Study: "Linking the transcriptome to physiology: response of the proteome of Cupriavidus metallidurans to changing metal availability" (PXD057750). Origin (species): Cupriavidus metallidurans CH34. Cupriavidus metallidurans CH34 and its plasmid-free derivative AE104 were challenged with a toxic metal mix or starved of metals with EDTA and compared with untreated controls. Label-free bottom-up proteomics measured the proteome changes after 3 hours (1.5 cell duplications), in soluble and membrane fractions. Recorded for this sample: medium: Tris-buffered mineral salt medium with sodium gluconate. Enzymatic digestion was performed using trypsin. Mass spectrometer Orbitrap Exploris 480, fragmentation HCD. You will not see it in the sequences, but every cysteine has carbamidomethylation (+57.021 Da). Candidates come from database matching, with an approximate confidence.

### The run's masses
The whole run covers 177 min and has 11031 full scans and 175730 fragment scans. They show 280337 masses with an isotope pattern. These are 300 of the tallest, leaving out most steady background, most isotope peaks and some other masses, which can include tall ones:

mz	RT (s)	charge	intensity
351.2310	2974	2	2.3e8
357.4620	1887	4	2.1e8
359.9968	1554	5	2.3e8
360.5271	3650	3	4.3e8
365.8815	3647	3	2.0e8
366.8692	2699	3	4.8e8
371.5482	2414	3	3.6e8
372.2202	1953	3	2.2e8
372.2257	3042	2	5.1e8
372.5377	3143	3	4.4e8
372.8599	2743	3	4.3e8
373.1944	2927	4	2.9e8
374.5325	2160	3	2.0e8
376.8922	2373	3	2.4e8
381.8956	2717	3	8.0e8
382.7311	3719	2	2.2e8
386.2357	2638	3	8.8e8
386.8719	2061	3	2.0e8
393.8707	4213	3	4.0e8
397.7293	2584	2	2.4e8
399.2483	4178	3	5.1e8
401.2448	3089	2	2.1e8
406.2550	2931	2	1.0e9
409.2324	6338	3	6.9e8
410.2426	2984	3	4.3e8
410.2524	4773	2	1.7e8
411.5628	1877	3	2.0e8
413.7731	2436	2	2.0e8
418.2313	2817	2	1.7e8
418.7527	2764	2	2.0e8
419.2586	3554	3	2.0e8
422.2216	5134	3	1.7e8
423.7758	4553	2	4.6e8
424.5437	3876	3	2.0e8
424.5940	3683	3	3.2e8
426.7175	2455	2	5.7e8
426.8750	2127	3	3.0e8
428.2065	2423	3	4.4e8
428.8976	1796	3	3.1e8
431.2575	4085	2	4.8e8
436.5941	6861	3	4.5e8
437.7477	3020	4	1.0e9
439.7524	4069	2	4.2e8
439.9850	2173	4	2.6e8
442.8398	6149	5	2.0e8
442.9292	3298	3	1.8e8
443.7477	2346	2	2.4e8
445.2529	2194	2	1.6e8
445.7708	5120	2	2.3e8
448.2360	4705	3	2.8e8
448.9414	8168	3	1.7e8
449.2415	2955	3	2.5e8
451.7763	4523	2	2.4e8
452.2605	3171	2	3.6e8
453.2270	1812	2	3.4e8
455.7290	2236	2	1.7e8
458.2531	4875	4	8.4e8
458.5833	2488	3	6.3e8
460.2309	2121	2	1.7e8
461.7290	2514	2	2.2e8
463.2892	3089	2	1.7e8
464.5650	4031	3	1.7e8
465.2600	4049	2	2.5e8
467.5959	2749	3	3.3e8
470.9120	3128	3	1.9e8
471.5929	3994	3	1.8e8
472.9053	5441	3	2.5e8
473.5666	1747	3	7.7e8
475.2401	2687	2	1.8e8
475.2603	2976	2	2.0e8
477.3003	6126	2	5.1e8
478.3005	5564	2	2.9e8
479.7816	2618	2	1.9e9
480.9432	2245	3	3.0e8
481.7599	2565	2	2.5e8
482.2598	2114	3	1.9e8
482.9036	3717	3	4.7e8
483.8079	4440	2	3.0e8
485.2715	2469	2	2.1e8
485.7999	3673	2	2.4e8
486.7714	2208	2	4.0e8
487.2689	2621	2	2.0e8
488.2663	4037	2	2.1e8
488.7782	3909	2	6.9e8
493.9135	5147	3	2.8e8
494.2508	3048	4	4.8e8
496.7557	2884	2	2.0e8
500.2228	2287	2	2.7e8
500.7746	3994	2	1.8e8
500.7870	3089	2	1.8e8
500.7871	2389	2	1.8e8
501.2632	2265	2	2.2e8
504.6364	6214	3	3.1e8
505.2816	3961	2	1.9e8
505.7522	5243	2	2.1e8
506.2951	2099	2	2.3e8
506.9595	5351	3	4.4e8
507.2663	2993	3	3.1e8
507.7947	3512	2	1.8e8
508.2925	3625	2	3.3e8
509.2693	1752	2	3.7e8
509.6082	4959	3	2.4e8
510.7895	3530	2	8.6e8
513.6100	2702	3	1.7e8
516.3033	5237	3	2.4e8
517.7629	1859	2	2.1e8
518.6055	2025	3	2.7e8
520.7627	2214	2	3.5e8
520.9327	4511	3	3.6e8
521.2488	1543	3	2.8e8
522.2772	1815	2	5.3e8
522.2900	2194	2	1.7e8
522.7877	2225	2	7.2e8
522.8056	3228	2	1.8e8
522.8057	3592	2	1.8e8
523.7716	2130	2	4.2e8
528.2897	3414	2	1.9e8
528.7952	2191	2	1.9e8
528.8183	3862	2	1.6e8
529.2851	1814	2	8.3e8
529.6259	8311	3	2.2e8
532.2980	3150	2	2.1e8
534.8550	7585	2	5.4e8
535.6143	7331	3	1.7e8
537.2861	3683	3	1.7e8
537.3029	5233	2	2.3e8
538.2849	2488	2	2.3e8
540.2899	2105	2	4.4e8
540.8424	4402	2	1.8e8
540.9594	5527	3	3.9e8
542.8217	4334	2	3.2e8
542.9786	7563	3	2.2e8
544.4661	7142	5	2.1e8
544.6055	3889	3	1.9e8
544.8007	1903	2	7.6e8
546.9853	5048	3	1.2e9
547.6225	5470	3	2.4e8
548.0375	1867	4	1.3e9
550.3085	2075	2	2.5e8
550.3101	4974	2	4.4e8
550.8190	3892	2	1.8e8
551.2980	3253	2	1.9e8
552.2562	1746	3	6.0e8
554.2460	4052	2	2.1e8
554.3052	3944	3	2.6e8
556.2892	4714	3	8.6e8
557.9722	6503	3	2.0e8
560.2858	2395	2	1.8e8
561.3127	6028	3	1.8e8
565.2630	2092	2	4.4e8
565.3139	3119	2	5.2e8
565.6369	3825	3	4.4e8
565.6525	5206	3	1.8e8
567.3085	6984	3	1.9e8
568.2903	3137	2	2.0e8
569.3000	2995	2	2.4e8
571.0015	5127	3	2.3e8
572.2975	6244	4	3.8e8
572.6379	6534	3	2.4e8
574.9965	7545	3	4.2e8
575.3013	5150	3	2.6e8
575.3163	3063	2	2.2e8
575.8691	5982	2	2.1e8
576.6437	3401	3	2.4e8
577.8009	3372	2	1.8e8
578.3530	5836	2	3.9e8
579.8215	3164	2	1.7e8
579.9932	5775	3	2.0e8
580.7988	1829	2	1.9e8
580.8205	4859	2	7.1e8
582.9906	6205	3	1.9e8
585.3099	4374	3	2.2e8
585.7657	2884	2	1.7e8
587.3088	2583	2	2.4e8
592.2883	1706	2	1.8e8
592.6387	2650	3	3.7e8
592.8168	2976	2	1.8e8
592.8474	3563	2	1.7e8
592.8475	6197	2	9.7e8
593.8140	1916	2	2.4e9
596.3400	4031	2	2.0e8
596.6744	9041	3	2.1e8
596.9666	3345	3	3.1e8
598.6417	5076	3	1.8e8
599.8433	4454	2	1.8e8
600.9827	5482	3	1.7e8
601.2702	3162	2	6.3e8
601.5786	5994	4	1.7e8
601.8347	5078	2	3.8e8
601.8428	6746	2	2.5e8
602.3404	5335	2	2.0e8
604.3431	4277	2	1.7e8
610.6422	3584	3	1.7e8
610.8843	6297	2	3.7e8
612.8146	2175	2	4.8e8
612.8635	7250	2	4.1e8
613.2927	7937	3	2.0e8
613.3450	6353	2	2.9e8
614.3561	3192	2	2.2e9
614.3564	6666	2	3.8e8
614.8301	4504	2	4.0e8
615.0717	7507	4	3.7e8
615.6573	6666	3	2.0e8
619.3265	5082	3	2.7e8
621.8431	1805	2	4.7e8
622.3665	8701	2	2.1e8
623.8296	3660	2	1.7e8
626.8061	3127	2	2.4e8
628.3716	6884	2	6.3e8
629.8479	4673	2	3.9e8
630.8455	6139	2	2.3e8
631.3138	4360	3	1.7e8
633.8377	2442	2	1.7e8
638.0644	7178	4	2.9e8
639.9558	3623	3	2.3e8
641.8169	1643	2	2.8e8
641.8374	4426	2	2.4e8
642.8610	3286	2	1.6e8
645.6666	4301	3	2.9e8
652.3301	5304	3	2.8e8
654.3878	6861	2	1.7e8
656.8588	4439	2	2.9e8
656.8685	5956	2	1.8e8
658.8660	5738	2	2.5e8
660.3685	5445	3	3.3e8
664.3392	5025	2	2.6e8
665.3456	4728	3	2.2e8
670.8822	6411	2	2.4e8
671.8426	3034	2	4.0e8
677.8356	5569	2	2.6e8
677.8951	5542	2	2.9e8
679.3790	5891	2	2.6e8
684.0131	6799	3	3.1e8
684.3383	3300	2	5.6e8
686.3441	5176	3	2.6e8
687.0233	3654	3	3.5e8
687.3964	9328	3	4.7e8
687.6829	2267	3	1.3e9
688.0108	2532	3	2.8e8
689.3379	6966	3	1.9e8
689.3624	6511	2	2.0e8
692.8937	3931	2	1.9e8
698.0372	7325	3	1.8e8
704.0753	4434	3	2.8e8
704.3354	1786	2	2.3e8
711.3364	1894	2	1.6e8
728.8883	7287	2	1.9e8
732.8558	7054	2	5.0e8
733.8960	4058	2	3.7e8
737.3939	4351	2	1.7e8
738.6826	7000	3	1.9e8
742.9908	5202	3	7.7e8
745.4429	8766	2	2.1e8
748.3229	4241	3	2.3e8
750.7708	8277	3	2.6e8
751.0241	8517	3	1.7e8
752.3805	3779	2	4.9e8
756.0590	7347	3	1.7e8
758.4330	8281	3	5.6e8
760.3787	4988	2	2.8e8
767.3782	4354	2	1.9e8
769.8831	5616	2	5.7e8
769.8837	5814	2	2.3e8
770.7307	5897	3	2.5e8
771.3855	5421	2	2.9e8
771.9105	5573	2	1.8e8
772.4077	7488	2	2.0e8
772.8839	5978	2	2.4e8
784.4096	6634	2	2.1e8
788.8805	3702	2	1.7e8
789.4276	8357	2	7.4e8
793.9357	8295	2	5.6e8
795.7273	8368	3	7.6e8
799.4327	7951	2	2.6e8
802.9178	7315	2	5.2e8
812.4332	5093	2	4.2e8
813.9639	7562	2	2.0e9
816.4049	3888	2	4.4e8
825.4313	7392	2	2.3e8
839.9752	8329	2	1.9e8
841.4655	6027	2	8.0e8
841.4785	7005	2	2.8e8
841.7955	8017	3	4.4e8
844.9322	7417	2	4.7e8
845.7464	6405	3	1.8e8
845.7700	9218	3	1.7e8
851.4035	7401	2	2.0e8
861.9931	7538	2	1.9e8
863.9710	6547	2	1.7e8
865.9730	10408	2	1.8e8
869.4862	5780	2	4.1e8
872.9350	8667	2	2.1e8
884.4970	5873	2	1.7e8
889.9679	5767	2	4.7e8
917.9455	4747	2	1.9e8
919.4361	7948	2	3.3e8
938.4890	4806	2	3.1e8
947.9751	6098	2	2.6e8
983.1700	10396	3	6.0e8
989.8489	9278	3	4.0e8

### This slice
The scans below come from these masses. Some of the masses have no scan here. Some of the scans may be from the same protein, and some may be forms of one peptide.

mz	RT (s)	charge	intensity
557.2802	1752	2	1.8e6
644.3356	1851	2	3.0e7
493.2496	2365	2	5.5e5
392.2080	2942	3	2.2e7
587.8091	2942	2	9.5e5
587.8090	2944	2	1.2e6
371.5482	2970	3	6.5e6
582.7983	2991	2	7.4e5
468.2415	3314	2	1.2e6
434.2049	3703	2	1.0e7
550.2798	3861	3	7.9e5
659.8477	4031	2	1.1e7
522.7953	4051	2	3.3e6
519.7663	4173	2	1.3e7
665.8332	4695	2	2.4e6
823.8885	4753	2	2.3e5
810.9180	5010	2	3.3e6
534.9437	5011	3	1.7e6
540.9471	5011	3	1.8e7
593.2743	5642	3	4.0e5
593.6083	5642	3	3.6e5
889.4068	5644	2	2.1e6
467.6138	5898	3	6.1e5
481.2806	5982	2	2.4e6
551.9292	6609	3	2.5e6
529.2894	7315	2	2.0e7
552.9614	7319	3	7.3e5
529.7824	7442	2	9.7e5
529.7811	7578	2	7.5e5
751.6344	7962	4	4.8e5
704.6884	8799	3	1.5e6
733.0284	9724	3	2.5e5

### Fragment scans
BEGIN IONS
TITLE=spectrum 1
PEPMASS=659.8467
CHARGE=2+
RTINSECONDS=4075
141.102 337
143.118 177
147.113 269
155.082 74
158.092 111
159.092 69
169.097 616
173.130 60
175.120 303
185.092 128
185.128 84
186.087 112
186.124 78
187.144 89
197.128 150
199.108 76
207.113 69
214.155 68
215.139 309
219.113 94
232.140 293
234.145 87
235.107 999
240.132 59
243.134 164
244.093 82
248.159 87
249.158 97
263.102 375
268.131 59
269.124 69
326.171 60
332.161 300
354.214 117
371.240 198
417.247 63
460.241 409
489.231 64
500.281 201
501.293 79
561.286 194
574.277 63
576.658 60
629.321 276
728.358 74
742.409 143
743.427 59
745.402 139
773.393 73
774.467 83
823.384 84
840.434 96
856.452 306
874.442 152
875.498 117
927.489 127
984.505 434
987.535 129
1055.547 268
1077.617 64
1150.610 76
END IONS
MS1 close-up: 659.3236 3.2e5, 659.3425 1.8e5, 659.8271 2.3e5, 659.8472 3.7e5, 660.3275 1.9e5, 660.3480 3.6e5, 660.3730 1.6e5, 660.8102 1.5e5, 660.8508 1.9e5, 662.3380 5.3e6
Assignments: 147.113 y1 +K | 460.241 y4 +PSE | 561.286 y5 +T | 745.402 y7 +AL | 874.442 y8 +E | 987.535 y9 +I | 1150.610 y10 +Y | 169.097 b2 +PA | 332.161 b3 +Y | 574.277 b5 +IE | 856.452 y8-H2O | 141.102 a2
Matches:
#1 PAYIEALTPSEK (99%)
Source protein: Stringent starvation protein A (sspA, Q1LIC7)

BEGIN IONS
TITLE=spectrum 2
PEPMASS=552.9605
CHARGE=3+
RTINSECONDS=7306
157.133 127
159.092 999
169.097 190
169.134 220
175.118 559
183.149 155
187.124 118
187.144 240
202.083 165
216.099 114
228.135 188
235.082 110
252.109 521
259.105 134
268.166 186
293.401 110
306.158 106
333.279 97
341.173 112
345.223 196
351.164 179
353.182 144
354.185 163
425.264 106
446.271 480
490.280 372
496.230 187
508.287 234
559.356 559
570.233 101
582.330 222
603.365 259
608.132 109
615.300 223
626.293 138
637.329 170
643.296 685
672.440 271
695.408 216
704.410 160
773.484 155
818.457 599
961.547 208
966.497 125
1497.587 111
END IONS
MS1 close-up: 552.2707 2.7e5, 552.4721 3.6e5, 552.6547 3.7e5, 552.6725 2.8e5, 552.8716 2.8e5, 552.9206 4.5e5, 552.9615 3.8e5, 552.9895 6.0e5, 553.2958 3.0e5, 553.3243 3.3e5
Assignments: 175.118 y1 +R | 306.158 y2 +M | 490.280 y4 +AL | 603.365 y5 +L | 704.410 y6 +T | 818.457 y7 +N | 252.109 b2 +HN | 496.230 b4 +PF | 643.296 b5 +F | 235.082 b2-NH3 | 615.300 a5
Matches:
#1 HNPFFPVNTLALMR (99%)
Source protein: 2-hydroxychromene-2-carboxylate isomerase (Rmet_4196, Q1LFL3)
Looks chimeric with: KDQPIIGMTLLTGLR (3+, m/z 552.65): 345.223 y3 | 446.271 y4 | 559.356 y5 | 672.440 y6 | 695.408 b6 | 773.484 y7 | 961.547 y9

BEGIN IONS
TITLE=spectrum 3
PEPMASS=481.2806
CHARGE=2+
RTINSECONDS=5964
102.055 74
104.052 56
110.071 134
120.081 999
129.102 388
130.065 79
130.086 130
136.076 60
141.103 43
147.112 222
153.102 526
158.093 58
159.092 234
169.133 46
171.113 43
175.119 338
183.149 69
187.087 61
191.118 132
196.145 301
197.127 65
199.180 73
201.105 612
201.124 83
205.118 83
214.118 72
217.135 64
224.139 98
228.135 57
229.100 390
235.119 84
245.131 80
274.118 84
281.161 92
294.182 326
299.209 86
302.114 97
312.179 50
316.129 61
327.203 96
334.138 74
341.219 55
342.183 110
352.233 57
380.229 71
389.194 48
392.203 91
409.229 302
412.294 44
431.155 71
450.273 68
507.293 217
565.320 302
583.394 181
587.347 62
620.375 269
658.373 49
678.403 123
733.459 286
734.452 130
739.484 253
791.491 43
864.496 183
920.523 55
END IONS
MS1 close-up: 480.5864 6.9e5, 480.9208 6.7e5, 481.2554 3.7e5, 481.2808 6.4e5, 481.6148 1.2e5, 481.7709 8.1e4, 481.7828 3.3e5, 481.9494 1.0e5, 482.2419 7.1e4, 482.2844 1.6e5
Assignments: 147.112 y1 +K | 294.182 y2 +F | 450.273 y4 +GV | 507.293 y5 +G | 620.375 y6 +L | 733.459 y7 +L | 864.496 y8 +M | 229.100 b2 +PM | 342.183 b3 +L | 129.102 y1-H2O | 130.086 y1-NH3 | 201.105 a2 | 214.118 int GGV | 228.135 int LGG | 327.203 int LGGV | 341.219 int LLGG | 104.052 imm M | 120.081 imm F
Matches:
#1 PMLLGGVFK (99%)
Source protein: 2-hydroxychromene-2-carboxylate isomerase (Rmet_4196, Q1LFL3)

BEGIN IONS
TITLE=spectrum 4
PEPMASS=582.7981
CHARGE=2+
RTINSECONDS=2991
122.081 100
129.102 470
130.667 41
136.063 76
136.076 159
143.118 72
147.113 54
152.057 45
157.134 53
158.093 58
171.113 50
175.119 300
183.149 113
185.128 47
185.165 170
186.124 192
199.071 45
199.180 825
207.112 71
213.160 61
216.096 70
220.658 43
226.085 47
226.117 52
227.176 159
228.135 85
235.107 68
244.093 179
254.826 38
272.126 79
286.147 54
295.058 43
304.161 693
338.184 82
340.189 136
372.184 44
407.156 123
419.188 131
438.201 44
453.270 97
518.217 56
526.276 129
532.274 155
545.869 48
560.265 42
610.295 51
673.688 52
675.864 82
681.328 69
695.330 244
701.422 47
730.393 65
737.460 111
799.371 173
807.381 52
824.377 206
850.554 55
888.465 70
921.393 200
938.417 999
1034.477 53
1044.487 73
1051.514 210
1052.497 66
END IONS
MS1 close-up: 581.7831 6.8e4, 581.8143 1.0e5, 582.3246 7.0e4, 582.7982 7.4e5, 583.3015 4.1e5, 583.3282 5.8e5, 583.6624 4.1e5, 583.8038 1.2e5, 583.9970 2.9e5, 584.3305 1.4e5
Assignments: 175.119 y1 +R | 304.161 y2 +E | 419.188 y3 +D | 532.274 y4 +I | 695.330 y5 +Y | 824.377 y6 +E | 938.417 y7 +N | 1051.514 y8 +I | 227.176 b2 +II | 158.093 y1-NH3 | 286.147 y2-H2O | 921.393 y7-NH3 | 1034.477 y8-NH3 | 199.180 a2 | 216.096 int NE-CO | 228.135 int IN | 244.093 int NE | 407.156 int NEY | 136.076 imm Y
Matches:
#1 IINEYIDER (99%)
Source protein: Stringent starvation protein A (sspA, Q1LIC7)

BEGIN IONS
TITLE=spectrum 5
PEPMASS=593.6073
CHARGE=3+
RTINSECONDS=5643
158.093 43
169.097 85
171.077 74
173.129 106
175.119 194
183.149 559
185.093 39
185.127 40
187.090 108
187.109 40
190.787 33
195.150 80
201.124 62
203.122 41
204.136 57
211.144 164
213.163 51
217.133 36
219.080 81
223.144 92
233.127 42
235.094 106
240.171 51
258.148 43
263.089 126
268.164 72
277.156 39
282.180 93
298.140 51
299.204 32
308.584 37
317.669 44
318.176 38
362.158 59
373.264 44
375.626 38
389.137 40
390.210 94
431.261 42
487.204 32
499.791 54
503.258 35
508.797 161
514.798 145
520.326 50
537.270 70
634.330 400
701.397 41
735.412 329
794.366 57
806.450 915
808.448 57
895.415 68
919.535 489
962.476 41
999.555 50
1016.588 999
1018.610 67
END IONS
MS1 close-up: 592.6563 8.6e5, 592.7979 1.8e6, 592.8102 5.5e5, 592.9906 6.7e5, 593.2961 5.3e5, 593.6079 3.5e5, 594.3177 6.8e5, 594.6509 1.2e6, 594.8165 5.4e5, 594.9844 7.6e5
Assignments: 175.119 y1 +R | 390.210 y3 +SQ | 537.270 y4 +F | 634.330 y5 +P | 317.669 y5(2+) | 794.366 y6 +C | 895.415 y7 +T | 263.089 b2 +MM | 362.158 b3 +V | 158.093 y1-NH3 | 235.094 a2
Matches:
#1 MMVLYSGTTCPFSQR at M+1 (99%)
Source protein: Stringent starvation protein A (sspA, Q1LIC7)

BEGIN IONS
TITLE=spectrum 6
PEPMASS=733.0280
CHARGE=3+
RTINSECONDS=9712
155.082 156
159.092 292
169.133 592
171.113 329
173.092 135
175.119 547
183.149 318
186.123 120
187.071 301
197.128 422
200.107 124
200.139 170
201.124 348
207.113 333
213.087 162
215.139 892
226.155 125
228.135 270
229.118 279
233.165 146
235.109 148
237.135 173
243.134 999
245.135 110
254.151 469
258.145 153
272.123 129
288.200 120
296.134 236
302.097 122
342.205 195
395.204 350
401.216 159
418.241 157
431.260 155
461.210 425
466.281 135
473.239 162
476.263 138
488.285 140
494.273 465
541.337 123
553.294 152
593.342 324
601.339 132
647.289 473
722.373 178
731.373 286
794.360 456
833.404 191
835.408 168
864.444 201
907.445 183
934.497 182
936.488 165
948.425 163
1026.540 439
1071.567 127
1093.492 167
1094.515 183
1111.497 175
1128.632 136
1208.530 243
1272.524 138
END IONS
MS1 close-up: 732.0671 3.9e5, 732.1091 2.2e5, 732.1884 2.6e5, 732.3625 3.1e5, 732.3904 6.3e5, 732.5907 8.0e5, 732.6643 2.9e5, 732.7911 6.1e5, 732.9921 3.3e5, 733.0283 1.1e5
Assignments: 175.119 y1 +R | 461.210 y4 +GND | 647.289 y5 +W | 794.360 y6 +F | 907.445 y7 +L | 1208.530 y10 +DGE | 171.113 b2 +GI | 159.092 imm W
Matches:
#1 GIFGAPSFIVDGELFWGNDR (90%)
Source protein: 2-hydroxychromene-2-carboxylate isomerase (Rmet_4196, Q1LFL3)

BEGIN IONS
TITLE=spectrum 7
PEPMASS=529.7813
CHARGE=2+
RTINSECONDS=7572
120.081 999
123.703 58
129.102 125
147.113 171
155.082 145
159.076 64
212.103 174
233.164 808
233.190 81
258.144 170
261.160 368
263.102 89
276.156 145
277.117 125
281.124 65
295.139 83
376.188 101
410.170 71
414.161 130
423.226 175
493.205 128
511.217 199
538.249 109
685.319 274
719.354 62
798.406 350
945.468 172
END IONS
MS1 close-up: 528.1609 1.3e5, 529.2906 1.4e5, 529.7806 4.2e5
Assignments: 147.113 y1 +K | 276.156 y2 +E | 423.226 y3 +F | 538.249 y4 +N[Deamidated] | 685.319 y5 +F | 798.406 y6 +L | 945.468 y7 +F | 261.160 b2 +LF | 129.102 y1-H2O | 258.144 y2-H2O | 233.164 a2 | 263.102 int FN[Deamidated] | 277.117 int FE | 376.188 int LFN[Deamidated] | 410.170 int FN[Deamidated]F | 120.081 imm F
Matches:
#1 LFLFN[Deamidated]FEK (99%)
Source protein: Stringent starvation protein A (sspA, Q1LIC7)

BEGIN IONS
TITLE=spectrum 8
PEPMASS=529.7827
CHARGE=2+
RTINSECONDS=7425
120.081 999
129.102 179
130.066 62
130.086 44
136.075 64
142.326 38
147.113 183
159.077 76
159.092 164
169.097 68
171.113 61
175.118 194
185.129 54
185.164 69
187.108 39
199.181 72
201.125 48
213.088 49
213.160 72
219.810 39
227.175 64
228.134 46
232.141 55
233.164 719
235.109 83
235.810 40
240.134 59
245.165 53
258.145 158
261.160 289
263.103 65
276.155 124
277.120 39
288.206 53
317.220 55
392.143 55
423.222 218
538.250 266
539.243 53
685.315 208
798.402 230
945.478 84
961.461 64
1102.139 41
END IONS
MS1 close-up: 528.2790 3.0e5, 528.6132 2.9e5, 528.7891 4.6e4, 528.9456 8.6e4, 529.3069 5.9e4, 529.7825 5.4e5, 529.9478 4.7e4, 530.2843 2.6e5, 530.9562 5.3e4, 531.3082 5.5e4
The same precursor as scan 7, but 2 min earlier. Shared peaks include scan 7's b2, y1, y2, y3, y4, y5, y6 and y7.
Assignments: 147.113 y1 +K | 276.155 y2 +E | 423.222 y3 +F | 538.250 y4 +N[Deamidated] | 685.315 y5 +F | 798.402 y6 +L | 945.478 y7 +F | 261.160 b2 +LF | 129.102 y1-H2O | 130.086 y1-NH3 | 258.145 y2-H2O | 233.164 a2 | 235.109 int FN[Deamidated]-CO | 263.103 int FN[Deamidated] | 277.120 int FE | 392.143 int N[Deamidated]FE | 120.081 imm F
Matches:
#1 LFLFN[Deamidated]FEK (99%)
Source protein: Stringent starvation protein A (sspA, Q1LIC7)

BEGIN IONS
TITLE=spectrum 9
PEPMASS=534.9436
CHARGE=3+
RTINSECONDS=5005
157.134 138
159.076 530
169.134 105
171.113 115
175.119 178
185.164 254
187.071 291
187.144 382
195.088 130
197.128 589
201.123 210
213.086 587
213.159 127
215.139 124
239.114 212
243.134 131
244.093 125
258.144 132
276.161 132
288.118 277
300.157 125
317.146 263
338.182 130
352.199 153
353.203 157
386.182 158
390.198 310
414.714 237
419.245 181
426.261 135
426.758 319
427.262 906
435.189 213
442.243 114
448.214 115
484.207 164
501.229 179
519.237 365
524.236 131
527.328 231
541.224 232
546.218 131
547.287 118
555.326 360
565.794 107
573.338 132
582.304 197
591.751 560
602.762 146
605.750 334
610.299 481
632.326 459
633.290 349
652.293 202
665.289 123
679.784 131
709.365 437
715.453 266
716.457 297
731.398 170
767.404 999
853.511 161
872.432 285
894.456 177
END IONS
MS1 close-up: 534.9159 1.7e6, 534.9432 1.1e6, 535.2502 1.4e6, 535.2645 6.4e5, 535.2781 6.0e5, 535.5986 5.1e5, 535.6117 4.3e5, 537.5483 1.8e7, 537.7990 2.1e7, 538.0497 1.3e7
Assignments: 519.237 y4 | 632.326 y5 +L | 731.398 y6 +V | 894.456 y7 +Y | 565.794 y9(2+) +HV | 243.134 b2 +EL | 390.198 b3 +F | 610.299 b5 +T[Dehydrated]H | 709.365 b6 +V | 872.432 b7 +Y | 258.144 y2-H2O | 501.229 y4-H2O | 215.139 a2 | 582.304 a5
Matches:
#1 ELFT[Dehydrated]HVYVLENEK (85%)
Source protein: Stringent starvation protein A (sspA, Q1LIC7)

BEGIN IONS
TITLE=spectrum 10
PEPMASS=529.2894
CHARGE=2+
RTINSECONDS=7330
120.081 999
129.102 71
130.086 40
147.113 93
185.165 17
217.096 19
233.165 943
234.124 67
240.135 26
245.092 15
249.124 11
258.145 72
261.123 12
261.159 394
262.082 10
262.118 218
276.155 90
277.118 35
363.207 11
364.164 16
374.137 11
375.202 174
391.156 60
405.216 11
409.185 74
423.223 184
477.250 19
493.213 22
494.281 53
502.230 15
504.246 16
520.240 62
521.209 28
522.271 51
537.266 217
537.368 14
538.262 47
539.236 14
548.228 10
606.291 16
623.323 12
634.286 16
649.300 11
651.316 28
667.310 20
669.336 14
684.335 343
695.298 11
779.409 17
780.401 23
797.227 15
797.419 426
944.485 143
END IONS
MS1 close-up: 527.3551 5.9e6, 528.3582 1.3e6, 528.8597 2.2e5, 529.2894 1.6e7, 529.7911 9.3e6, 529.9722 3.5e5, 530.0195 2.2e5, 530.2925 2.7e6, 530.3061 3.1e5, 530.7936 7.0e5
Compared with scan 7, this peptide measures about 0.98 Da lighter. Shared peaks include that scan's b2, y1, y2 and y3. Shifted by that mass: scan 7's y4 to 537.266, y5 to 684.335, y6 to 797.419, y7 to 944.485.
Assignments: 147.113 y1 +K | 276.155 y2 +E | 423.223 y3 +F | 537.266 y4 +N | 684.335 y5 +F | 797.419 y6 +L | 944.485 y7 +F | 261.159 b2 +LF | 129.102 y1-H2O | 130.086 y1-NH3 | 258.145 y2-H2O | 405.216 y3-H2O | 520.240 y4-NH3 | 667.310 y5-NH3 | 779.409 y6-H2O | 233.165 a2 | 234.124 int FN-CO | 249.124 int FE-CO | 262.118 int FN | 277.118 int FE | 375.202 int LFN | 409.185 int FNF | 522.271 int FLFN | 120.081 imm F
Matches:
#1 LFLFNFEK (99%)
Source protein: Stringent starvation protein A (sspA, Q1LIC7)

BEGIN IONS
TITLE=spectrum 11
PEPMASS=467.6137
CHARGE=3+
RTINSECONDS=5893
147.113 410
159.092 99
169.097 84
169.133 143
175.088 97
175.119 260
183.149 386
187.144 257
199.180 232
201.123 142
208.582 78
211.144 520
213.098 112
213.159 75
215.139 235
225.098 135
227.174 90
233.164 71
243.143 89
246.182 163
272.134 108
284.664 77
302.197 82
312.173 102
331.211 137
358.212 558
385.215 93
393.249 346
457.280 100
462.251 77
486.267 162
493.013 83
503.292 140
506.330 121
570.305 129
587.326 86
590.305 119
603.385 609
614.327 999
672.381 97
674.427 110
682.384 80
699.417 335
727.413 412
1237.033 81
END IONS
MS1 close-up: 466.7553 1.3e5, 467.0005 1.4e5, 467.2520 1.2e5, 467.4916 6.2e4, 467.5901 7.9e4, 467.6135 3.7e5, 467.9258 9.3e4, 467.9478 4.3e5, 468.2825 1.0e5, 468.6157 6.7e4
Assignments: 147.113 y1 +K | 246.182 y2 +V | 393.249 y3 +F | 506.330 y4 +I | 603.385 y5 +P | 302.197 y5(2+) | 674.427 y6 +A | 272.134 b2 +DR | 385.215 b3 +L | 486.267 b4 +T | 614.327 b5 +Q | 727.413 b6 +L | 699.417 a6 | 169.097 int AP | 183.149 int PI-CO | 187.144 int LT-CO | 211.144 int PI | 215.139 int LT | 358.212 int PIF | 457.280 int PIFV
Matches:
#1 DRLTQLAPIFVK (99%)
Source protein: Stringent starvation protein A (sspA, Q1LIC7)

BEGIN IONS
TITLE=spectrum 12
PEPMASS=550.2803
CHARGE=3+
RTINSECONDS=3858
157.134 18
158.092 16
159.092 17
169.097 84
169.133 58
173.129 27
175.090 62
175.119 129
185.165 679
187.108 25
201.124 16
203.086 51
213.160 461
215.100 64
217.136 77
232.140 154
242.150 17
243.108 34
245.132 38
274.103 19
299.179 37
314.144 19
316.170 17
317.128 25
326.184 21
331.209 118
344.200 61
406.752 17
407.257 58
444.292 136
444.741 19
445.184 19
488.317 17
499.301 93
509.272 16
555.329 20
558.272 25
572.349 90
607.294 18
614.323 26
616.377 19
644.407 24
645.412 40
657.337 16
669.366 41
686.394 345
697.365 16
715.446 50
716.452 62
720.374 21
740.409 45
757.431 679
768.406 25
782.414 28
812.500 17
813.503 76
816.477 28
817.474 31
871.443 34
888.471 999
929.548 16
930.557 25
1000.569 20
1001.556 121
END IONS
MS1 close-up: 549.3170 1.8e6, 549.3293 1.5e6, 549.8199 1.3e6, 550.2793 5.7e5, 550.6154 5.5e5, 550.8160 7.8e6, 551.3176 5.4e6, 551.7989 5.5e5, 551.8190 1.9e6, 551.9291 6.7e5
Assignments: 175.119 y1 +R | 499.301 y4 +PVQ | 614.323 y5 +D | 782.414 y7 +PA | 245.132 b2 +FP | 607.294 b5 +HPQ | 720.374 b6 +L | 158.092 y1-NH3 | 217.136 a2
Matches:
#1 FPHPQLM[Oxidation]PADPVQR (90%)
Source protein: Stringent starvation protein A (sspA, Q1LIC7)
Looks chimeric with: VLMANQLVGR (2+, m/z 550.82): 213.160 b2 | 232.140 y2 | 331.209 y3 | 344.200 b3 | 444.292 y4 | 572.349 y5 | 657.337 b6 | 686.394 y6 | 757.431 y7 | 888.471 y8 | 1001.556 y9

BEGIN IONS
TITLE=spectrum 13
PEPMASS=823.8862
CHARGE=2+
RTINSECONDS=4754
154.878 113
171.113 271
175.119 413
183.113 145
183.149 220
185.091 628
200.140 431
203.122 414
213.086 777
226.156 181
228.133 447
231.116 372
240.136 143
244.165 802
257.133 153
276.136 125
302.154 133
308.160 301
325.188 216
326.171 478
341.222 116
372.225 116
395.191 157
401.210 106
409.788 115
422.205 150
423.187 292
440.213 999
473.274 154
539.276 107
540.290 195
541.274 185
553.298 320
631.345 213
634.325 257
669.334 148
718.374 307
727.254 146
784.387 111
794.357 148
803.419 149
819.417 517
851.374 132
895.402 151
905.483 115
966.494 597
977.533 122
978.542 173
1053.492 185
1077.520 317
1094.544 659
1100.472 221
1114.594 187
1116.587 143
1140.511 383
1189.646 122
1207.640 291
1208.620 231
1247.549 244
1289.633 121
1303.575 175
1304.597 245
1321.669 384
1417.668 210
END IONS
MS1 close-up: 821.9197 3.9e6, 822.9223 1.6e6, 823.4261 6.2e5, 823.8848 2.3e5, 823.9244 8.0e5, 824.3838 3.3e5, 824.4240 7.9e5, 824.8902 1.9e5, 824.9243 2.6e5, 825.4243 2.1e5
Assignments: 175.119 y1 +R | 634.325 y5 | 794.357 y6 +C | 895.402 y7 +T | 1053.492 y9 +GT | 1140.511 y10 +S | 1303.575 y11 +Y | 231.116 b2 +MV | 203.122 a2
Matches:
#1 MVLYSGTTCPFSQR (90%)
Source protein: Stringent starvation protein A (sspA, Q1LIC7)

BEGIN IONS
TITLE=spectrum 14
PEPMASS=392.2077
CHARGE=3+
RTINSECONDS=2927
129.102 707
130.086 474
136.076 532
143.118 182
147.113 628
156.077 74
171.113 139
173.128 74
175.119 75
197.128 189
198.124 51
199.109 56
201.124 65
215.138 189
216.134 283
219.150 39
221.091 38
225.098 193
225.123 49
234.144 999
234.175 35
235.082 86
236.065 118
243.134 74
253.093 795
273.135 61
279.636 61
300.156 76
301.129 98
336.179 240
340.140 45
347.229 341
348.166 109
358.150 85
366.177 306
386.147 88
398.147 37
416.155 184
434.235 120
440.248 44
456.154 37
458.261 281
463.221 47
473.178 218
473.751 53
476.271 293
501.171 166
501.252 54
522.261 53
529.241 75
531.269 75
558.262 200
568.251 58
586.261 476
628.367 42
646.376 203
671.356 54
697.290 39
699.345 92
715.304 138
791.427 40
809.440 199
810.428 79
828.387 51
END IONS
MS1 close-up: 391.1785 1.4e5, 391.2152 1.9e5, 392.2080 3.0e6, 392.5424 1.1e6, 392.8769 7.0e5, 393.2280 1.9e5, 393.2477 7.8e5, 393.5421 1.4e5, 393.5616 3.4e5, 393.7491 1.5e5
Assignments: 147.113 y1 +K | 234.144 y2 +S | 347.229 y3 +L | 476.271 y4 +E | 646.376 y6 +GI | 809.440 y7 +Y | 473.751 y8(2+) +H | 531.269 y9(2+) +D | 366.177 b3 +LDH | 529.241 b4 +Y | 586.261 b5 +G | 699.345 b6 +I | 828.387 b7 +E | 129.102 y1-H2O | 130.086 y1-NH3 | 216.134 y2-H2O | 458.261 y4-H2O | 628.367 y6-H2O | 791.427 y7-H2O | 522.261 y9-H2O(2+) | 348.166 b3-H2O | 568.251 b5-H2O | 201.124 a2 | 143.118 int GI-CO | 171.113 int GI | 215.138 int IE-CO | 221.091 int YG | 225.098 int DH-CO | 225.123 int IE-H2O | 243.134 int IE | 253.093 int DH | 273.135 int HY-CO | 300.156 int GIE | 301.129 int HY | 358.150 int HYG | 416.155 int DHY | 463.221 int YGIE | 473.178 int DHYG | 136.076 imm Y
Matches:
#1 LDHYGIELSK (99%)
Source protein: Stringent starvation protein A (sspA, Q1LIC7)

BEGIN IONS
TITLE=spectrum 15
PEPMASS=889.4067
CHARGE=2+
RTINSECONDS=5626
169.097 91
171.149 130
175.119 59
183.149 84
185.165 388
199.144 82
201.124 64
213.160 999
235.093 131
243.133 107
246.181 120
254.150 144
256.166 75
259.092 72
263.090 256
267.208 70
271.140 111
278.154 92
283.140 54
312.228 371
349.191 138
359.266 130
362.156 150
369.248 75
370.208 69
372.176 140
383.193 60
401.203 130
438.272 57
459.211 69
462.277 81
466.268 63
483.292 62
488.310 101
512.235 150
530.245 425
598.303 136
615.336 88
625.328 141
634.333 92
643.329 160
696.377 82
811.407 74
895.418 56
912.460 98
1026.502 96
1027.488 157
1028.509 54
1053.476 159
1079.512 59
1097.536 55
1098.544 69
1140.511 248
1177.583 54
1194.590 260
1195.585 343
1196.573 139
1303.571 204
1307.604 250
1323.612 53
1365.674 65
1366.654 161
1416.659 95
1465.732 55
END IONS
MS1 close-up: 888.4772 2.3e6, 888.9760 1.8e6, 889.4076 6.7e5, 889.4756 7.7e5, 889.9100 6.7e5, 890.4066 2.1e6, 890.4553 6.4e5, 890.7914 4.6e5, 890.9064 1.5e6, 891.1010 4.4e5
Against scan 13, the neutral mass is about 131.04 Da heavier. Shared peaks include scan 13's y1, y5, y7, y9, y10 and y11. Moved by the same mass: that scan's b2 to 362.156 (b3 here).
Assignments: 175.119 y1 +R | 634.333 y5 | 895.418 y7 +TC | 1053.476 y9 +GT | 1140.511 y10 +S | 1303.571 y11 +Y | 1416.659 y12 +L | 263.090 b2 +MM | 362.156 b3 +V | 235.093 a2
Matches:
#1 MMVLYSGTTCPFSQR (99%)
Source protein: Stringent starvation protein A (sspA, Q1LIC7)

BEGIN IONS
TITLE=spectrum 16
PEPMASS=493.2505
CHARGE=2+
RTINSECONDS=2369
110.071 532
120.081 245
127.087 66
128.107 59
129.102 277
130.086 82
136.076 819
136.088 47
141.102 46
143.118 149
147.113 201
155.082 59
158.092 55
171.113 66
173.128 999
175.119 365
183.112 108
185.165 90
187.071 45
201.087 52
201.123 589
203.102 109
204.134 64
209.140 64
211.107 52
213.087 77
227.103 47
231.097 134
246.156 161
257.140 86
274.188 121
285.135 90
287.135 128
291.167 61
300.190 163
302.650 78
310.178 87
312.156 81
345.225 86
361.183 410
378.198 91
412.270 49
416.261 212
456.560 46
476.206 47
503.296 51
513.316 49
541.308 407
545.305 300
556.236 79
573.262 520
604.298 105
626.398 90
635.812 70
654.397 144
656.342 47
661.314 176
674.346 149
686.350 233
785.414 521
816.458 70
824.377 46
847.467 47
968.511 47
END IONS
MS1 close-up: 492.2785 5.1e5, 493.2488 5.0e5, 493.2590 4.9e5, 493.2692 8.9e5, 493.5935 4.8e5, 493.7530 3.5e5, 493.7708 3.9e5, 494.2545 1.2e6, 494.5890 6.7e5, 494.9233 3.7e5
Assignments: 175.119 y1 +R | 246.156 y2 +A | 345.225 y3 +V | 416.261 y4 +A | 545.305 y5 +E | 674.346 y6 +E | 211.107 b2 +[Gln->pyro-Glu]-QV | 312.156 b3 +T | 158.092 y1-NH3 | 656.342 y6-H2O | 183.112 a2
Matches:
#1 [Gln->pyro-Glu]-QVTEEAVAR (99%)
Source protein: 2-hydroxychromene-2-carboxylate isomerase (Rmet_4196, Q1LFL3)
Looks chimeric with: GRVVEIYGPESSGK (3+, m/z 493.26): 147.113 y1 | 204.134 y2 | 291.167 y3 | 378.198 y4 | 541.308 b5 | 654.397 b6 | 661.314 y7 | 824.377 y8

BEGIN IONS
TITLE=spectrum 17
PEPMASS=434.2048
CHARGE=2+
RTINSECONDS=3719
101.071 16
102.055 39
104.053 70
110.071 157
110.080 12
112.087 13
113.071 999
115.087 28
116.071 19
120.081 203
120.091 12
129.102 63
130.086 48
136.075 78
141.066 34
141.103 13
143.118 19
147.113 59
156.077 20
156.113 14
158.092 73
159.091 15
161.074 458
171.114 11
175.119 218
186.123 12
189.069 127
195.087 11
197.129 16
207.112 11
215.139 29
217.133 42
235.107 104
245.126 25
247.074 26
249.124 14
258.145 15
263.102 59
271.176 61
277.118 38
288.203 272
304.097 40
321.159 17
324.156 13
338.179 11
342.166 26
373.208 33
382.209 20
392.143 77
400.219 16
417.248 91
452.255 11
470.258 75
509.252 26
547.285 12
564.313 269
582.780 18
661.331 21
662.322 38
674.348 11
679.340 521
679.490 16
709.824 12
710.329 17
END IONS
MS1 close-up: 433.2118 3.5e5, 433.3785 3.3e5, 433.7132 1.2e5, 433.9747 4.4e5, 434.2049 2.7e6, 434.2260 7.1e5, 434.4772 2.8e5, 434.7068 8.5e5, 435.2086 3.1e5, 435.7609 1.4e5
Assignments: 175.119 y1 +R | 288.203 y2 +I | 417.248 y3 +E | 564.313 y4 +F | 679.340 y5 +D | 189.069 b2 +GM | 304.097 b3 +D | 158.092 y1-NH3 | 271.176 y2-NH3 | 400.219 y3-NH3 | 547.285 y4-NH3 | 661.331 y5-H2O | 161.074 a2 | 235.107 int DF-CO | 247.074 int MD | 249.124 int FE-CO | 263.102 int DF | 277.118 int FE | 392.143 int DFE | 102.055 imm E | 104.053 imm M | 112.087 imm R-NH3 | 120.081 imm F
Matches:
#1 GMDFEIR (99%)
Source protein: Stringent starvation protein A (sspA, Q1LIC7)

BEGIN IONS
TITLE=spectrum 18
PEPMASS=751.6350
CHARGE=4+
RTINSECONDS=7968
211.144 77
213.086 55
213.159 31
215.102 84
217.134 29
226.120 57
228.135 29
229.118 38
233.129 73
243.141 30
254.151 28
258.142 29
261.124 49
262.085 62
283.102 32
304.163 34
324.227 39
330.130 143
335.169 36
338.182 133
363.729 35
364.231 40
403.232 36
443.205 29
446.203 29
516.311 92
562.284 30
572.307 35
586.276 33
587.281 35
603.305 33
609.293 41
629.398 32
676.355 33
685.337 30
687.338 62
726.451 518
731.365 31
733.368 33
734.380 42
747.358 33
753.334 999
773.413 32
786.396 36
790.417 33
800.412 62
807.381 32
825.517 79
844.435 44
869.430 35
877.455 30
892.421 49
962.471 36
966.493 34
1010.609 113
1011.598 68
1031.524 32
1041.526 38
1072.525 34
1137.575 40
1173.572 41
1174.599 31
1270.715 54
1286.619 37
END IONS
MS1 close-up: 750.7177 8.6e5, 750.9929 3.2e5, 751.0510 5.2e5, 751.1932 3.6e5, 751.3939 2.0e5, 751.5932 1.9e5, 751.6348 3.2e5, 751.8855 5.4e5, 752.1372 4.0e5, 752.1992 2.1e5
Assignments: 304.163 y2 +ER | 403.232 y3 +V | 516.311 y4 +L | 629.398 y5 +I | 726.451 y6 +P | 363.729 y6(2+) | 825.517 y7 +V | 1010.609 y9 +GQ | 1270.715 y11 +PY | 215.102 b2 +DV | 330.130 b3 +D | 587.281 b10(2+) | 1286.619 b11 +I | 687.338 b12(2+) +S | 324.227 int PIL | 446.203 int PYGQ
Matches:
#1 DVDLFNKPEDISVM[Oxidation]NPYGQVPILVER (99%)
Source protein: Stringent starvation protein A (sspA, Q1LIC7)

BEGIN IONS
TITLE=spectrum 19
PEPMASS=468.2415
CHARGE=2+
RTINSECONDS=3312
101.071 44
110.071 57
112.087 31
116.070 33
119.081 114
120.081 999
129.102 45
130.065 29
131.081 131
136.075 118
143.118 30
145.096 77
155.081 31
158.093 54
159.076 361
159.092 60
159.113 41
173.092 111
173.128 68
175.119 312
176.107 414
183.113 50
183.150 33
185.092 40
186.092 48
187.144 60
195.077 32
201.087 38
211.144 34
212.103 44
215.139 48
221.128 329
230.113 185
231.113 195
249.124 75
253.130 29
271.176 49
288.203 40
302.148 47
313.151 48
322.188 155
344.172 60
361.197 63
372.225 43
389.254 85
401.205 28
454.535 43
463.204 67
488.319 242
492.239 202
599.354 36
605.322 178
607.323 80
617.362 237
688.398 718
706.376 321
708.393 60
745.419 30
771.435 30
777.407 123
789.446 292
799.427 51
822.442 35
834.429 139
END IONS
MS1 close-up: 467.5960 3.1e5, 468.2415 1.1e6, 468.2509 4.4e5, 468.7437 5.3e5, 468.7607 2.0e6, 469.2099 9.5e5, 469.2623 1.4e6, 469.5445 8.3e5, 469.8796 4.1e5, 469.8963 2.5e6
Assignments: 175.119 y1 +R | 361.197 y2 +W | 492.239 y3 +M | 605.322 y4 +I | 706.376 y5 +T | 777.407 y6 +A | 834.429 y7 +G | 159.076 b2 +TG | 230.113 b3 +A | 158.093 y1-NH3 | 344.172 y2-NH3 | 212.103 b3-H2O | 313.151 b4-H2O | 131.081 a2 | 112.087 imm R-NH3 | 159.092 imm W
Matches:
#1 TGATIMWR (99%)
Source protein: 2-hydroxychromene-2-carboxylate isomerase (Rmet_4196, Q1LFL3)

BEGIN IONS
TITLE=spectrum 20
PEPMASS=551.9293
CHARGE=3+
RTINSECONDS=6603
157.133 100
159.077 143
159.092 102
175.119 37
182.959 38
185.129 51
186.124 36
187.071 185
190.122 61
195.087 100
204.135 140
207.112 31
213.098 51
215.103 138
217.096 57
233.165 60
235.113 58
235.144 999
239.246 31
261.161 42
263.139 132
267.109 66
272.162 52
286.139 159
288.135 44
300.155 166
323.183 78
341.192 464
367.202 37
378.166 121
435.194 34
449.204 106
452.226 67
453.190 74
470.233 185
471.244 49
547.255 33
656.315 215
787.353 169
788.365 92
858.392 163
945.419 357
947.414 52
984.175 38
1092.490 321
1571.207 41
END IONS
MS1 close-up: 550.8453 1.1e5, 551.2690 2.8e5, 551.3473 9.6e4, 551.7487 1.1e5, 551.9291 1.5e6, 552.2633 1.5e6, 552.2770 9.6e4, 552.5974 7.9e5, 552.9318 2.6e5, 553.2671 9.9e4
Assignments: 204.135 y2 +GK | 341.192 y3 +H | 470.233 y4 +E | 656.315 y5 +W | 787.353 y6 +M | 858.392 y7 +A | 945.419 y8 +S | 1092.490 y9 +F | 263.139 b2 +YV | 378.166 b3 +D | 449.204 b4 +A | 186.124 y2-H2O | 323.183 y3-H2O | 452.226 y4-H2O | 235.144 a2 | 157.133 int AI-CO | 159.077 int SA | 185.129 int AI | 187.071 int DA | 195.087 int HG | 215.103 int VD | 233.165 int IF-CO | 261.161 int IF | 267.109 int EH | 286.139 int VDA | 300.155 int DAI | 453.190 int WEH | 159.092 imm W
Matches:
#1 YVDAIFSAMWEHGK (99%)
Source protein: 2-hydroxychromene-2-carboxylate isomerase (Rmet_4196, Q1LFL3)

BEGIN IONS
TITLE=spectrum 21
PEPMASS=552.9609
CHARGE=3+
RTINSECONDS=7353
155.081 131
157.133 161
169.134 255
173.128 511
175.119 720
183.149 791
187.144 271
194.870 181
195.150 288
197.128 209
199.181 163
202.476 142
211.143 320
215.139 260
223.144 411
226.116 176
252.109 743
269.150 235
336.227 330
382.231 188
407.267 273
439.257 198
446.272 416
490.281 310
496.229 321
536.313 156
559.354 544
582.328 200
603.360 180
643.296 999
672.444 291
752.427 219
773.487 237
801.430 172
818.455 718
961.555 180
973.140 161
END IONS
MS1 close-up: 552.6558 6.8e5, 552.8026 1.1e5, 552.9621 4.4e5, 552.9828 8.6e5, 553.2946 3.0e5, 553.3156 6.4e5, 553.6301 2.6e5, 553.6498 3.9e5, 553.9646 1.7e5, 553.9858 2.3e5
Same precursor as scan 2. Shared peaks include scan 2's b2, b4, b5, y1, y4, y5 and y7.
Assignments: 175.119 y1 +R | 490.281 y4 +ALM | 603.360 y5 +L | 818.455 y7 +NT | 252.109 b2 +HN | 496.229 b4 +PF | 643.296 b5 +F | 801.430 y7-NH3
Matches:
#1 HNPFFPVNTLALMR (99%)
Source protein: 2-hydroxychromene-2-carboxylate isomerase (Rmet_4196, Q1LFL3)
Looks chimeric with: KDQPIIGMTLLTGLR (3+, m/z 552.65): 446.272 y4 | 559.354 y5 | 582.328 b5 | 672.444 y6 | 752.427 b7 | 773.487 y7 | 961.555 y9

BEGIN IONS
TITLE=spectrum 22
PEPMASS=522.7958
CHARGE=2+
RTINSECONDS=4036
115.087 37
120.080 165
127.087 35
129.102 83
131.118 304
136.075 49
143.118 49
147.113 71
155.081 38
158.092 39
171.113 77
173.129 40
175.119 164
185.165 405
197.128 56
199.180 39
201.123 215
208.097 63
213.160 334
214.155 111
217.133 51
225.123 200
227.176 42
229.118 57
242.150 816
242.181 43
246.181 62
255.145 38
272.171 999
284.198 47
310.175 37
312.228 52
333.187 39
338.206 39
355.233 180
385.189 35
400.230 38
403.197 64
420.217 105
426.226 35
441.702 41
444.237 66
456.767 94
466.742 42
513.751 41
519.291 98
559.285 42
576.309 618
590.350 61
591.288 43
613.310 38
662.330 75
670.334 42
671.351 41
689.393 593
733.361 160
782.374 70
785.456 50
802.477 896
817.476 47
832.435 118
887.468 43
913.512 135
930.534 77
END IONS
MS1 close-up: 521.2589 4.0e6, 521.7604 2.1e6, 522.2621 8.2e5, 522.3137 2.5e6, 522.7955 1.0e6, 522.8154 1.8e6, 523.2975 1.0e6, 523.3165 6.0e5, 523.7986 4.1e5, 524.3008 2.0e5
Assignments: 175.119 y1 +R | 272.171 y2 +P | 591.288 y5 +GFD | 662.330 y6 +A | 733.361 y7 +A | 832.435 y8 +V | 213.160 b2 +VL | 312.228 b3 +V | 158.092 y1-NH3 | 255.145 y2-NH3 | 185.165 a2 | 284.198 int LVA | 120.080 imm F
Matches:
#1 VLVAAGFDPR (99%)
Source protein: 2-hydroxychromene-2-carboxylate isomerase (Rmet_4196, Q1LFL3)
Looks chimeric with: IQLLGVSGTR (2+, m/z 522.31): 242.150 b2 | 333.187 y3 | 355.233 b3 | 420.217 y4 | 519.291 y5 | 576.309 y6 | 689.393 y7 | 802.477 y8 | 930.534 y9

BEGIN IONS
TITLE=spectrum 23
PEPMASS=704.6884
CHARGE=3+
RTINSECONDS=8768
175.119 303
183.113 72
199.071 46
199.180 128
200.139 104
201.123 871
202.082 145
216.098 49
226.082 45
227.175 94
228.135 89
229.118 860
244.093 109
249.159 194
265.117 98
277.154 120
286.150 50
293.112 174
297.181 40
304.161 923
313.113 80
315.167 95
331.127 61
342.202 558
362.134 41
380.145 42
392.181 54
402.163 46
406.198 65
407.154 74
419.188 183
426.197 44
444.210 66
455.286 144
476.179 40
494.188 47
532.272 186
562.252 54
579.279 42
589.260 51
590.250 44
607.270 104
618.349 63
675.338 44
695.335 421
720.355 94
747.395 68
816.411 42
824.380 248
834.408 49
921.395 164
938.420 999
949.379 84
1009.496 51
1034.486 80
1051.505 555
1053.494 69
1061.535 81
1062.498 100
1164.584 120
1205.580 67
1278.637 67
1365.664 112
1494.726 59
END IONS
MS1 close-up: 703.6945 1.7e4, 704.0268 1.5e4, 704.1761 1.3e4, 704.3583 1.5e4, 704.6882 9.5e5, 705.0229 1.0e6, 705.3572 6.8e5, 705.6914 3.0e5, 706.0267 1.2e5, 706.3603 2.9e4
Compared with scan 4, the neutral mass is about 947.46 Da heavier. The peaks in common include scan 4's y1, y2, y3, y4, y5, y6, y7 and y8.
Assignments: 175.119 y1 +R | 304.161 y2 +E | 419.188 y3 +D | 532.272 y4 +I | 695.335 y5 +Y | 824.380 y6 +E | 938.420 y7 +N | 1051.505 y8 +I | 1164.584 y9 +I | 1278.637 y10 +N | 1365.664 y11 +S | 229.118 b2 +DL | 342.202 b3 +I | 455.286 b4 +L | 618.349 b5 +Y | 747.395 b6 +E | 286.150 y2-H2O | 402.163 y3-NH3 | 921.395 y7-NH3 | 1034.486 y8-NH3 | 816.411 b7-H2O | 201.123 a2 | 199.180 int LI-CO | 200.139 int NI-CO | 202.082 int SN | 216.098 int NE-CO | 226.082 int NE-H2O | 227.175 int LI | 228.135 int NI | 244.093 int NE | 249.159 int LY-CO | 265.117 int YE-CO | 277.154 int LY | 293.112 int YE | 313.113 int ESN-H2O | 315.167 int SNI | 331.127 int ESN | 362.134 int YES-H2O | 380.145 int YES | 392.181 int YID | 406.198 int LYE | 407.154 int NEY | 444.210 int ESNI | 494.188 int YESN
Matches:
#1 DLILYESNIINEYIDER (99%)
Source protein: Stringent starvation protein A (sspA, Q1LIC7)

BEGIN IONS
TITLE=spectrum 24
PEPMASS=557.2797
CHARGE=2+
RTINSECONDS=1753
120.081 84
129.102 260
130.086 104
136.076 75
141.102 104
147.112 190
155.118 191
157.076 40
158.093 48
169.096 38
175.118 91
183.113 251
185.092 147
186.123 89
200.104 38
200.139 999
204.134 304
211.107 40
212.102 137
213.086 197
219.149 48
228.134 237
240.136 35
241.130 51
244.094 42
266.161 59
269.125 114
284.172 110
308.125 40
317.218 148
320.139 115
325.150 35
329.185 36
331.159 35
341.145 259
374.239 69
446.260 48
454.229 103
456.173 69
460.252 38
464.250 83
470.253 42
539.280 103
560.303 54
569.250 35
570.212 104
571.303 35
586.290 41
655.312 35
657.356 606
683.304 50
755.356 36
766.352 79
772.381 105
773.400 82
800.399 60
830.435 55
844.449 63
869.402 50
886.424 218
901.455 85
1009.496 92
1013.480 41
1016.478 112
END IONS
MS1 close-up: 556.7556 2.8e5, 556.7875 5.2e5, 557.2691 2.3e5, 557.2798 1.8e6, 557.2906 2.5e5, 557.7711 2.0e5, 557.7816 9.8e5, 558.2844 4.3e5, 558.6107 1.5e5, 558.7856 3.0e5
Assignments: 147.112 y1 +K | 204.134 y2 +G | 317.218 y3 +I | 446.260 y4 +E | 560.303 y5 +N | 657.356 y6 +P | 329.185 y6(2+) | 772.381 y7 +D | 886.424 y8 +N | 228.134 b2 +NL | 129.102 y1-H2O | 130.086 y1-NH3 | 186.123 y2-H2O | 755.356 y7-NH3 | 869.402 y8-NH3 | 211.107 b2-NH3 | 325.150 b3-NH3 | 200.139 a2 | 185.092 int DP-CO | 212.102 int PN | 213.086 int DP | 244.094 int NE | 341.145 int PNE | 454.229 int PNEI | 456.173 int DPNE
Matches:
#1 NLNDPNEIGK (99%)
Source protein: 2-hydroxychromene-2-carboxylate isomerase (Rmet_4196, Q1LFL3)

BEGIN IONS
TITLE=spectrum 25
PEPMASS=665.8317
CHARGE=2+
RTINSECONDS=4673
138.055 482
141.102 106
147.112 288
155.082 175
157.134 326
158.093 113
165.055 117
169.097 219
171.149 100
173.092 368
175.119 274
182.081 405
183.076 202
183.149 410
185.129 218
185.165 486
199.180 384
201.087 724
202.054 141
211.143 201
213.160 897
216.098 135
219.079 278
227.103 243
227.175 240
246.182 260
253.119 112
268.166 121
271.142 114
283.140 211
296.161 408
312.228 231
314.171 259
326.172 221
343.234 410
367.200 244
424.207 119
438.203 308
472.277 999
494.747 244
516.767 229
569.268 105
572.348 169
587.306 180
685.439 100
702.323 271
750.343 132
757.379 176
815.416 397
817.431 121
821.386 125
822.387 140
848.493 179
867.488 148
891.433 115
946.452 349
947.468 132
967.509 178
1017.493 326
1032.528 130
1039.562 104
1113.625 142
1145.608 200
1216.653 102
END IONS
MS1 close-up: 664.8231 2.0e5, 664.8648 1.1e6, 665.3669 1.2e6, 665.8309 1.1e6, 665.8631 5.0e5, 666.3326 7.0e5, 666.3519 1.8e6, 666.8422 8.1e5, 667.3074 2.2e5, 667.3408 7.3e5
Assignments: 147.112 y1 +K | 246.182 y2 +V | 472.277 y4 +PE | 587.306 y5 +D | 702.323 y6 +D | 815.416 y7 +L | 946.452 y8 +M | 1017.493 y9 +A | 201.087 b2 +EA | 314.171 b3 +L | 183.076 b2-H2O | 296.161 b3-H2O | 367.200 b4-H2O | 173.092 a2 | 326.172 int PEV
Matches:
#1 EALAMLDDPEVK (99%)
Source protein: 2-hydroxychromene-2-carboxylate isomerase (Rmet_4196, Q1LFL3)

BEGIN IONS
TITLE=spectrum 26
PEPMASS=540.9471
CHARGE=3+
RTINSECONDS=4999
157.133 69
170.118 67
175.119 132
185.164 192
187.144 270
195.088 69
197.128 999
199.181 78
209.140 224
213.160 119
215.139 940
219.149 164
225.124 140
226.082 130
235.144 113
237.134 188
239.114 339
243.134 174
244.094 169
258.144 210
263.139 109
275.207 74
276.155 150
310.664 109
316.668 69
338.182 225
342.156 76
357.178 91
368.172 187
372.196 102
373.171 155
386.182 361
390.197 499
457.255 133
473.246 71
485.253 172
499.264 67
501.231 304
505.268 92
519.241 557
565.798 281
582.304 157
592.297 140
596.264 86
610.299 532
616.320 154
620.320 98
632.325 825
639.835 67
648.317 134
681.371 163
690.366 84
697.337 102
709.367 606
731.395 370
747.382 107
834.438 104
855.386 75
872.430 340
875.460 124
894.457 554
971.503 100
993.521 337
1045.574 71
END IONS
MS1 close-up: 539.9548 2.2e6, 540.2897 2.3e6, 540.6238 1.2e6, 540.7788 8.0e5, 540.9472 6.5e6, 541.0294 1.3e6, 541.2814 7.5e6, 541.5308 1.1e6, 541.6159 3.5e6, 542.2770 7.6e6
Relative to scan 9, this peptide measures about 18.01 Da heavier. Recurring here: that scan's b2, y4, y5, y6, y7 and y9(2+).
Assignments: 276.155 y2 +EK | 519.241 y4 +EN | 632.325 y5 +L | 316.668 y5(2+) | 731.395 y6 +V | 894.457 y7 +Y | 993.521 y8 +V | 565.798 y9(2+) +H | 243.134 b2 +EL | 616.320 b10(2+) | 258.144 y2-H2O | 373.171 y3-NH3 | 501.231 y4-H2O | 225.124 b2-H2O | 372.196 b3-H2O | 610.299 b5-H2O | 709.367 b6-H2O | 872.430 b7-H2O | 971.503 b8-H2O | 215.139 a2 | 185.164 int VL-CO | 209.140 int HV-CO | 213.160 int VL | 226.082 int EN-H2O | 235.144 int VY-CO | 237.134 int HV | 239.114 int TH | 244.094 int EN | 263.139 int VY | 338.182 int THV | 357.178 int LEN | 368.172 int FTH-H2O | 386.182 int FTH | 485.253 int FTHV | 499.264 int LFTH | 505.268 int YVLE
Matches:
#1 ELFTHVYVLENEK (99%)
Source protein: Stringent starvation protein A (sspA, Q1LIC7)

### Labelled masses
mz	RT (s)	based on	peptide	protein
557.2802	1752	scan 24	NLNDPNEIGK	2-hydroxychromene-2-carboxylate isomerase (Q1LFL3)
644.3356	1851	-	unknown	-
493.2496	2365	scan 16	[Gln->pyro-Glu]-QVTEEAVAR	2-hydroxychromene-2-carboxylate isomerase (Q1LFL3)
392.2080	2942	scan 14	LDHYGIELSK	sspA
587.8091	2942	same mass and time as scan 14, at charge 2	LDHYGIELSK	sspA
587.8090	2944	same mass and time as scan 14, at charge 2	LDHYGIELSK	sspA
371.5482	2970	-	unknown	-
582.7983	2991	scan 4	IINEYIDER	sspA
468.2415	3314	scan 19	TGATIMWR	2-hydroxychromene-2-carboxylate isomerase (Q1LFL3)
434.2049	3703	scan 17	GMDFEIR	sspA
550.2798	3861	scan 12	FPHPQLM[Oxidation]PADPVQR	sspA
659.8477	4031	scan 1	PAYIEALTPSEK	sspA
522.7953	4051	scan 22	VLVAAGFDPR	2-hydroxychromene-2-carboxylate isomerase (Q1LFL3)
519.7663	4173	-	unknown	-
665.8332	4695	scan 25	EALAMLDDPEVK	2-hydroxychromene-2-carboxylate isomerase (Q1LFL3)
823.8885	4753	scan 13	MVLYSGTTCPFSQR	sspA
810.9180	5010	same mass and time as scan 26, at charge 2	ELFTHVYVLENEK	sspA
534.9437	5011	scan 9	ELFT[Dehydrated]HVYVLENEK	sspA
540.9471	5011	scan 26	ELFTHVYVLENEK	sspA
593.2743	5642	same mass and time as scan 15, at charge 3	MMVLYSGTTCPFSQR	sspA
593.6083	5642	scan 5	MMVLYSGTTCPFSQR at M+1	sspA
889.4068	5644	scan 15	MMVLYSGTTCPFSQR	sspA
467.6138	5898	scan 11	DRLTQLAPIFVK	sspA
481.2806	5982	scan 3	PMLLGGVFK	2-hydroxychromene-2-carboxylate isomerase (Q1LFL3)
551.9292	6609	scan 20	YVDAIFSAMWEHGK	2-hydroxychromene-2-carboxylate isomerase (Q1LFL3)
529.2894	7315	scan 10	LFLFNFEK	sspA
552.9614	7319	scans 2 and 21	HNPFFPVNTLALMR	2-hydroxychromene-2-carboxylate isomerase (Q1LFL3)
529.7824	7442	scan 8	LFLFN[Deamidated]FEK	sspA
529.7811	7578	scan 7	LFLFN[Deamidated]FEK	sspA
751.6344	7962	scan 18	DVDLFNKPEDISVM[Oxidation]NPYGQVPILVER	sspA
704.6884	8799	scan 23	DLILYESNIINEYIDER	sspA
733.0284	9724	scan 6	GIFGAPSFIVDGELFWGNDR	2-hydroxychromene-2-carboxylate isomerase (Q1LFL3)

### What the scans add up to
- Scans 1, 4, 5, 7, 8, 9, 10, 11, 12, 13, 14, 15, 17, 18, 23 and 26: 12 peptides of Stringent starvation protein A (sspA, Q1LIC7). These scans cover residues 1-15, 24-87, 92-112, 129-140, 163-172 and 188-199 of its 203 residues.
- Scans 2, 3, 6, 16, 19, 20, 21, 22, 24 and 25: 9 peptides of 2-hydroxychromene-2-carboxylate isomerase (Rmet_4196, Q1LFL3). These scans cover residues 30-46, 80-93, 109-154 and 159-187 of its 197 residues.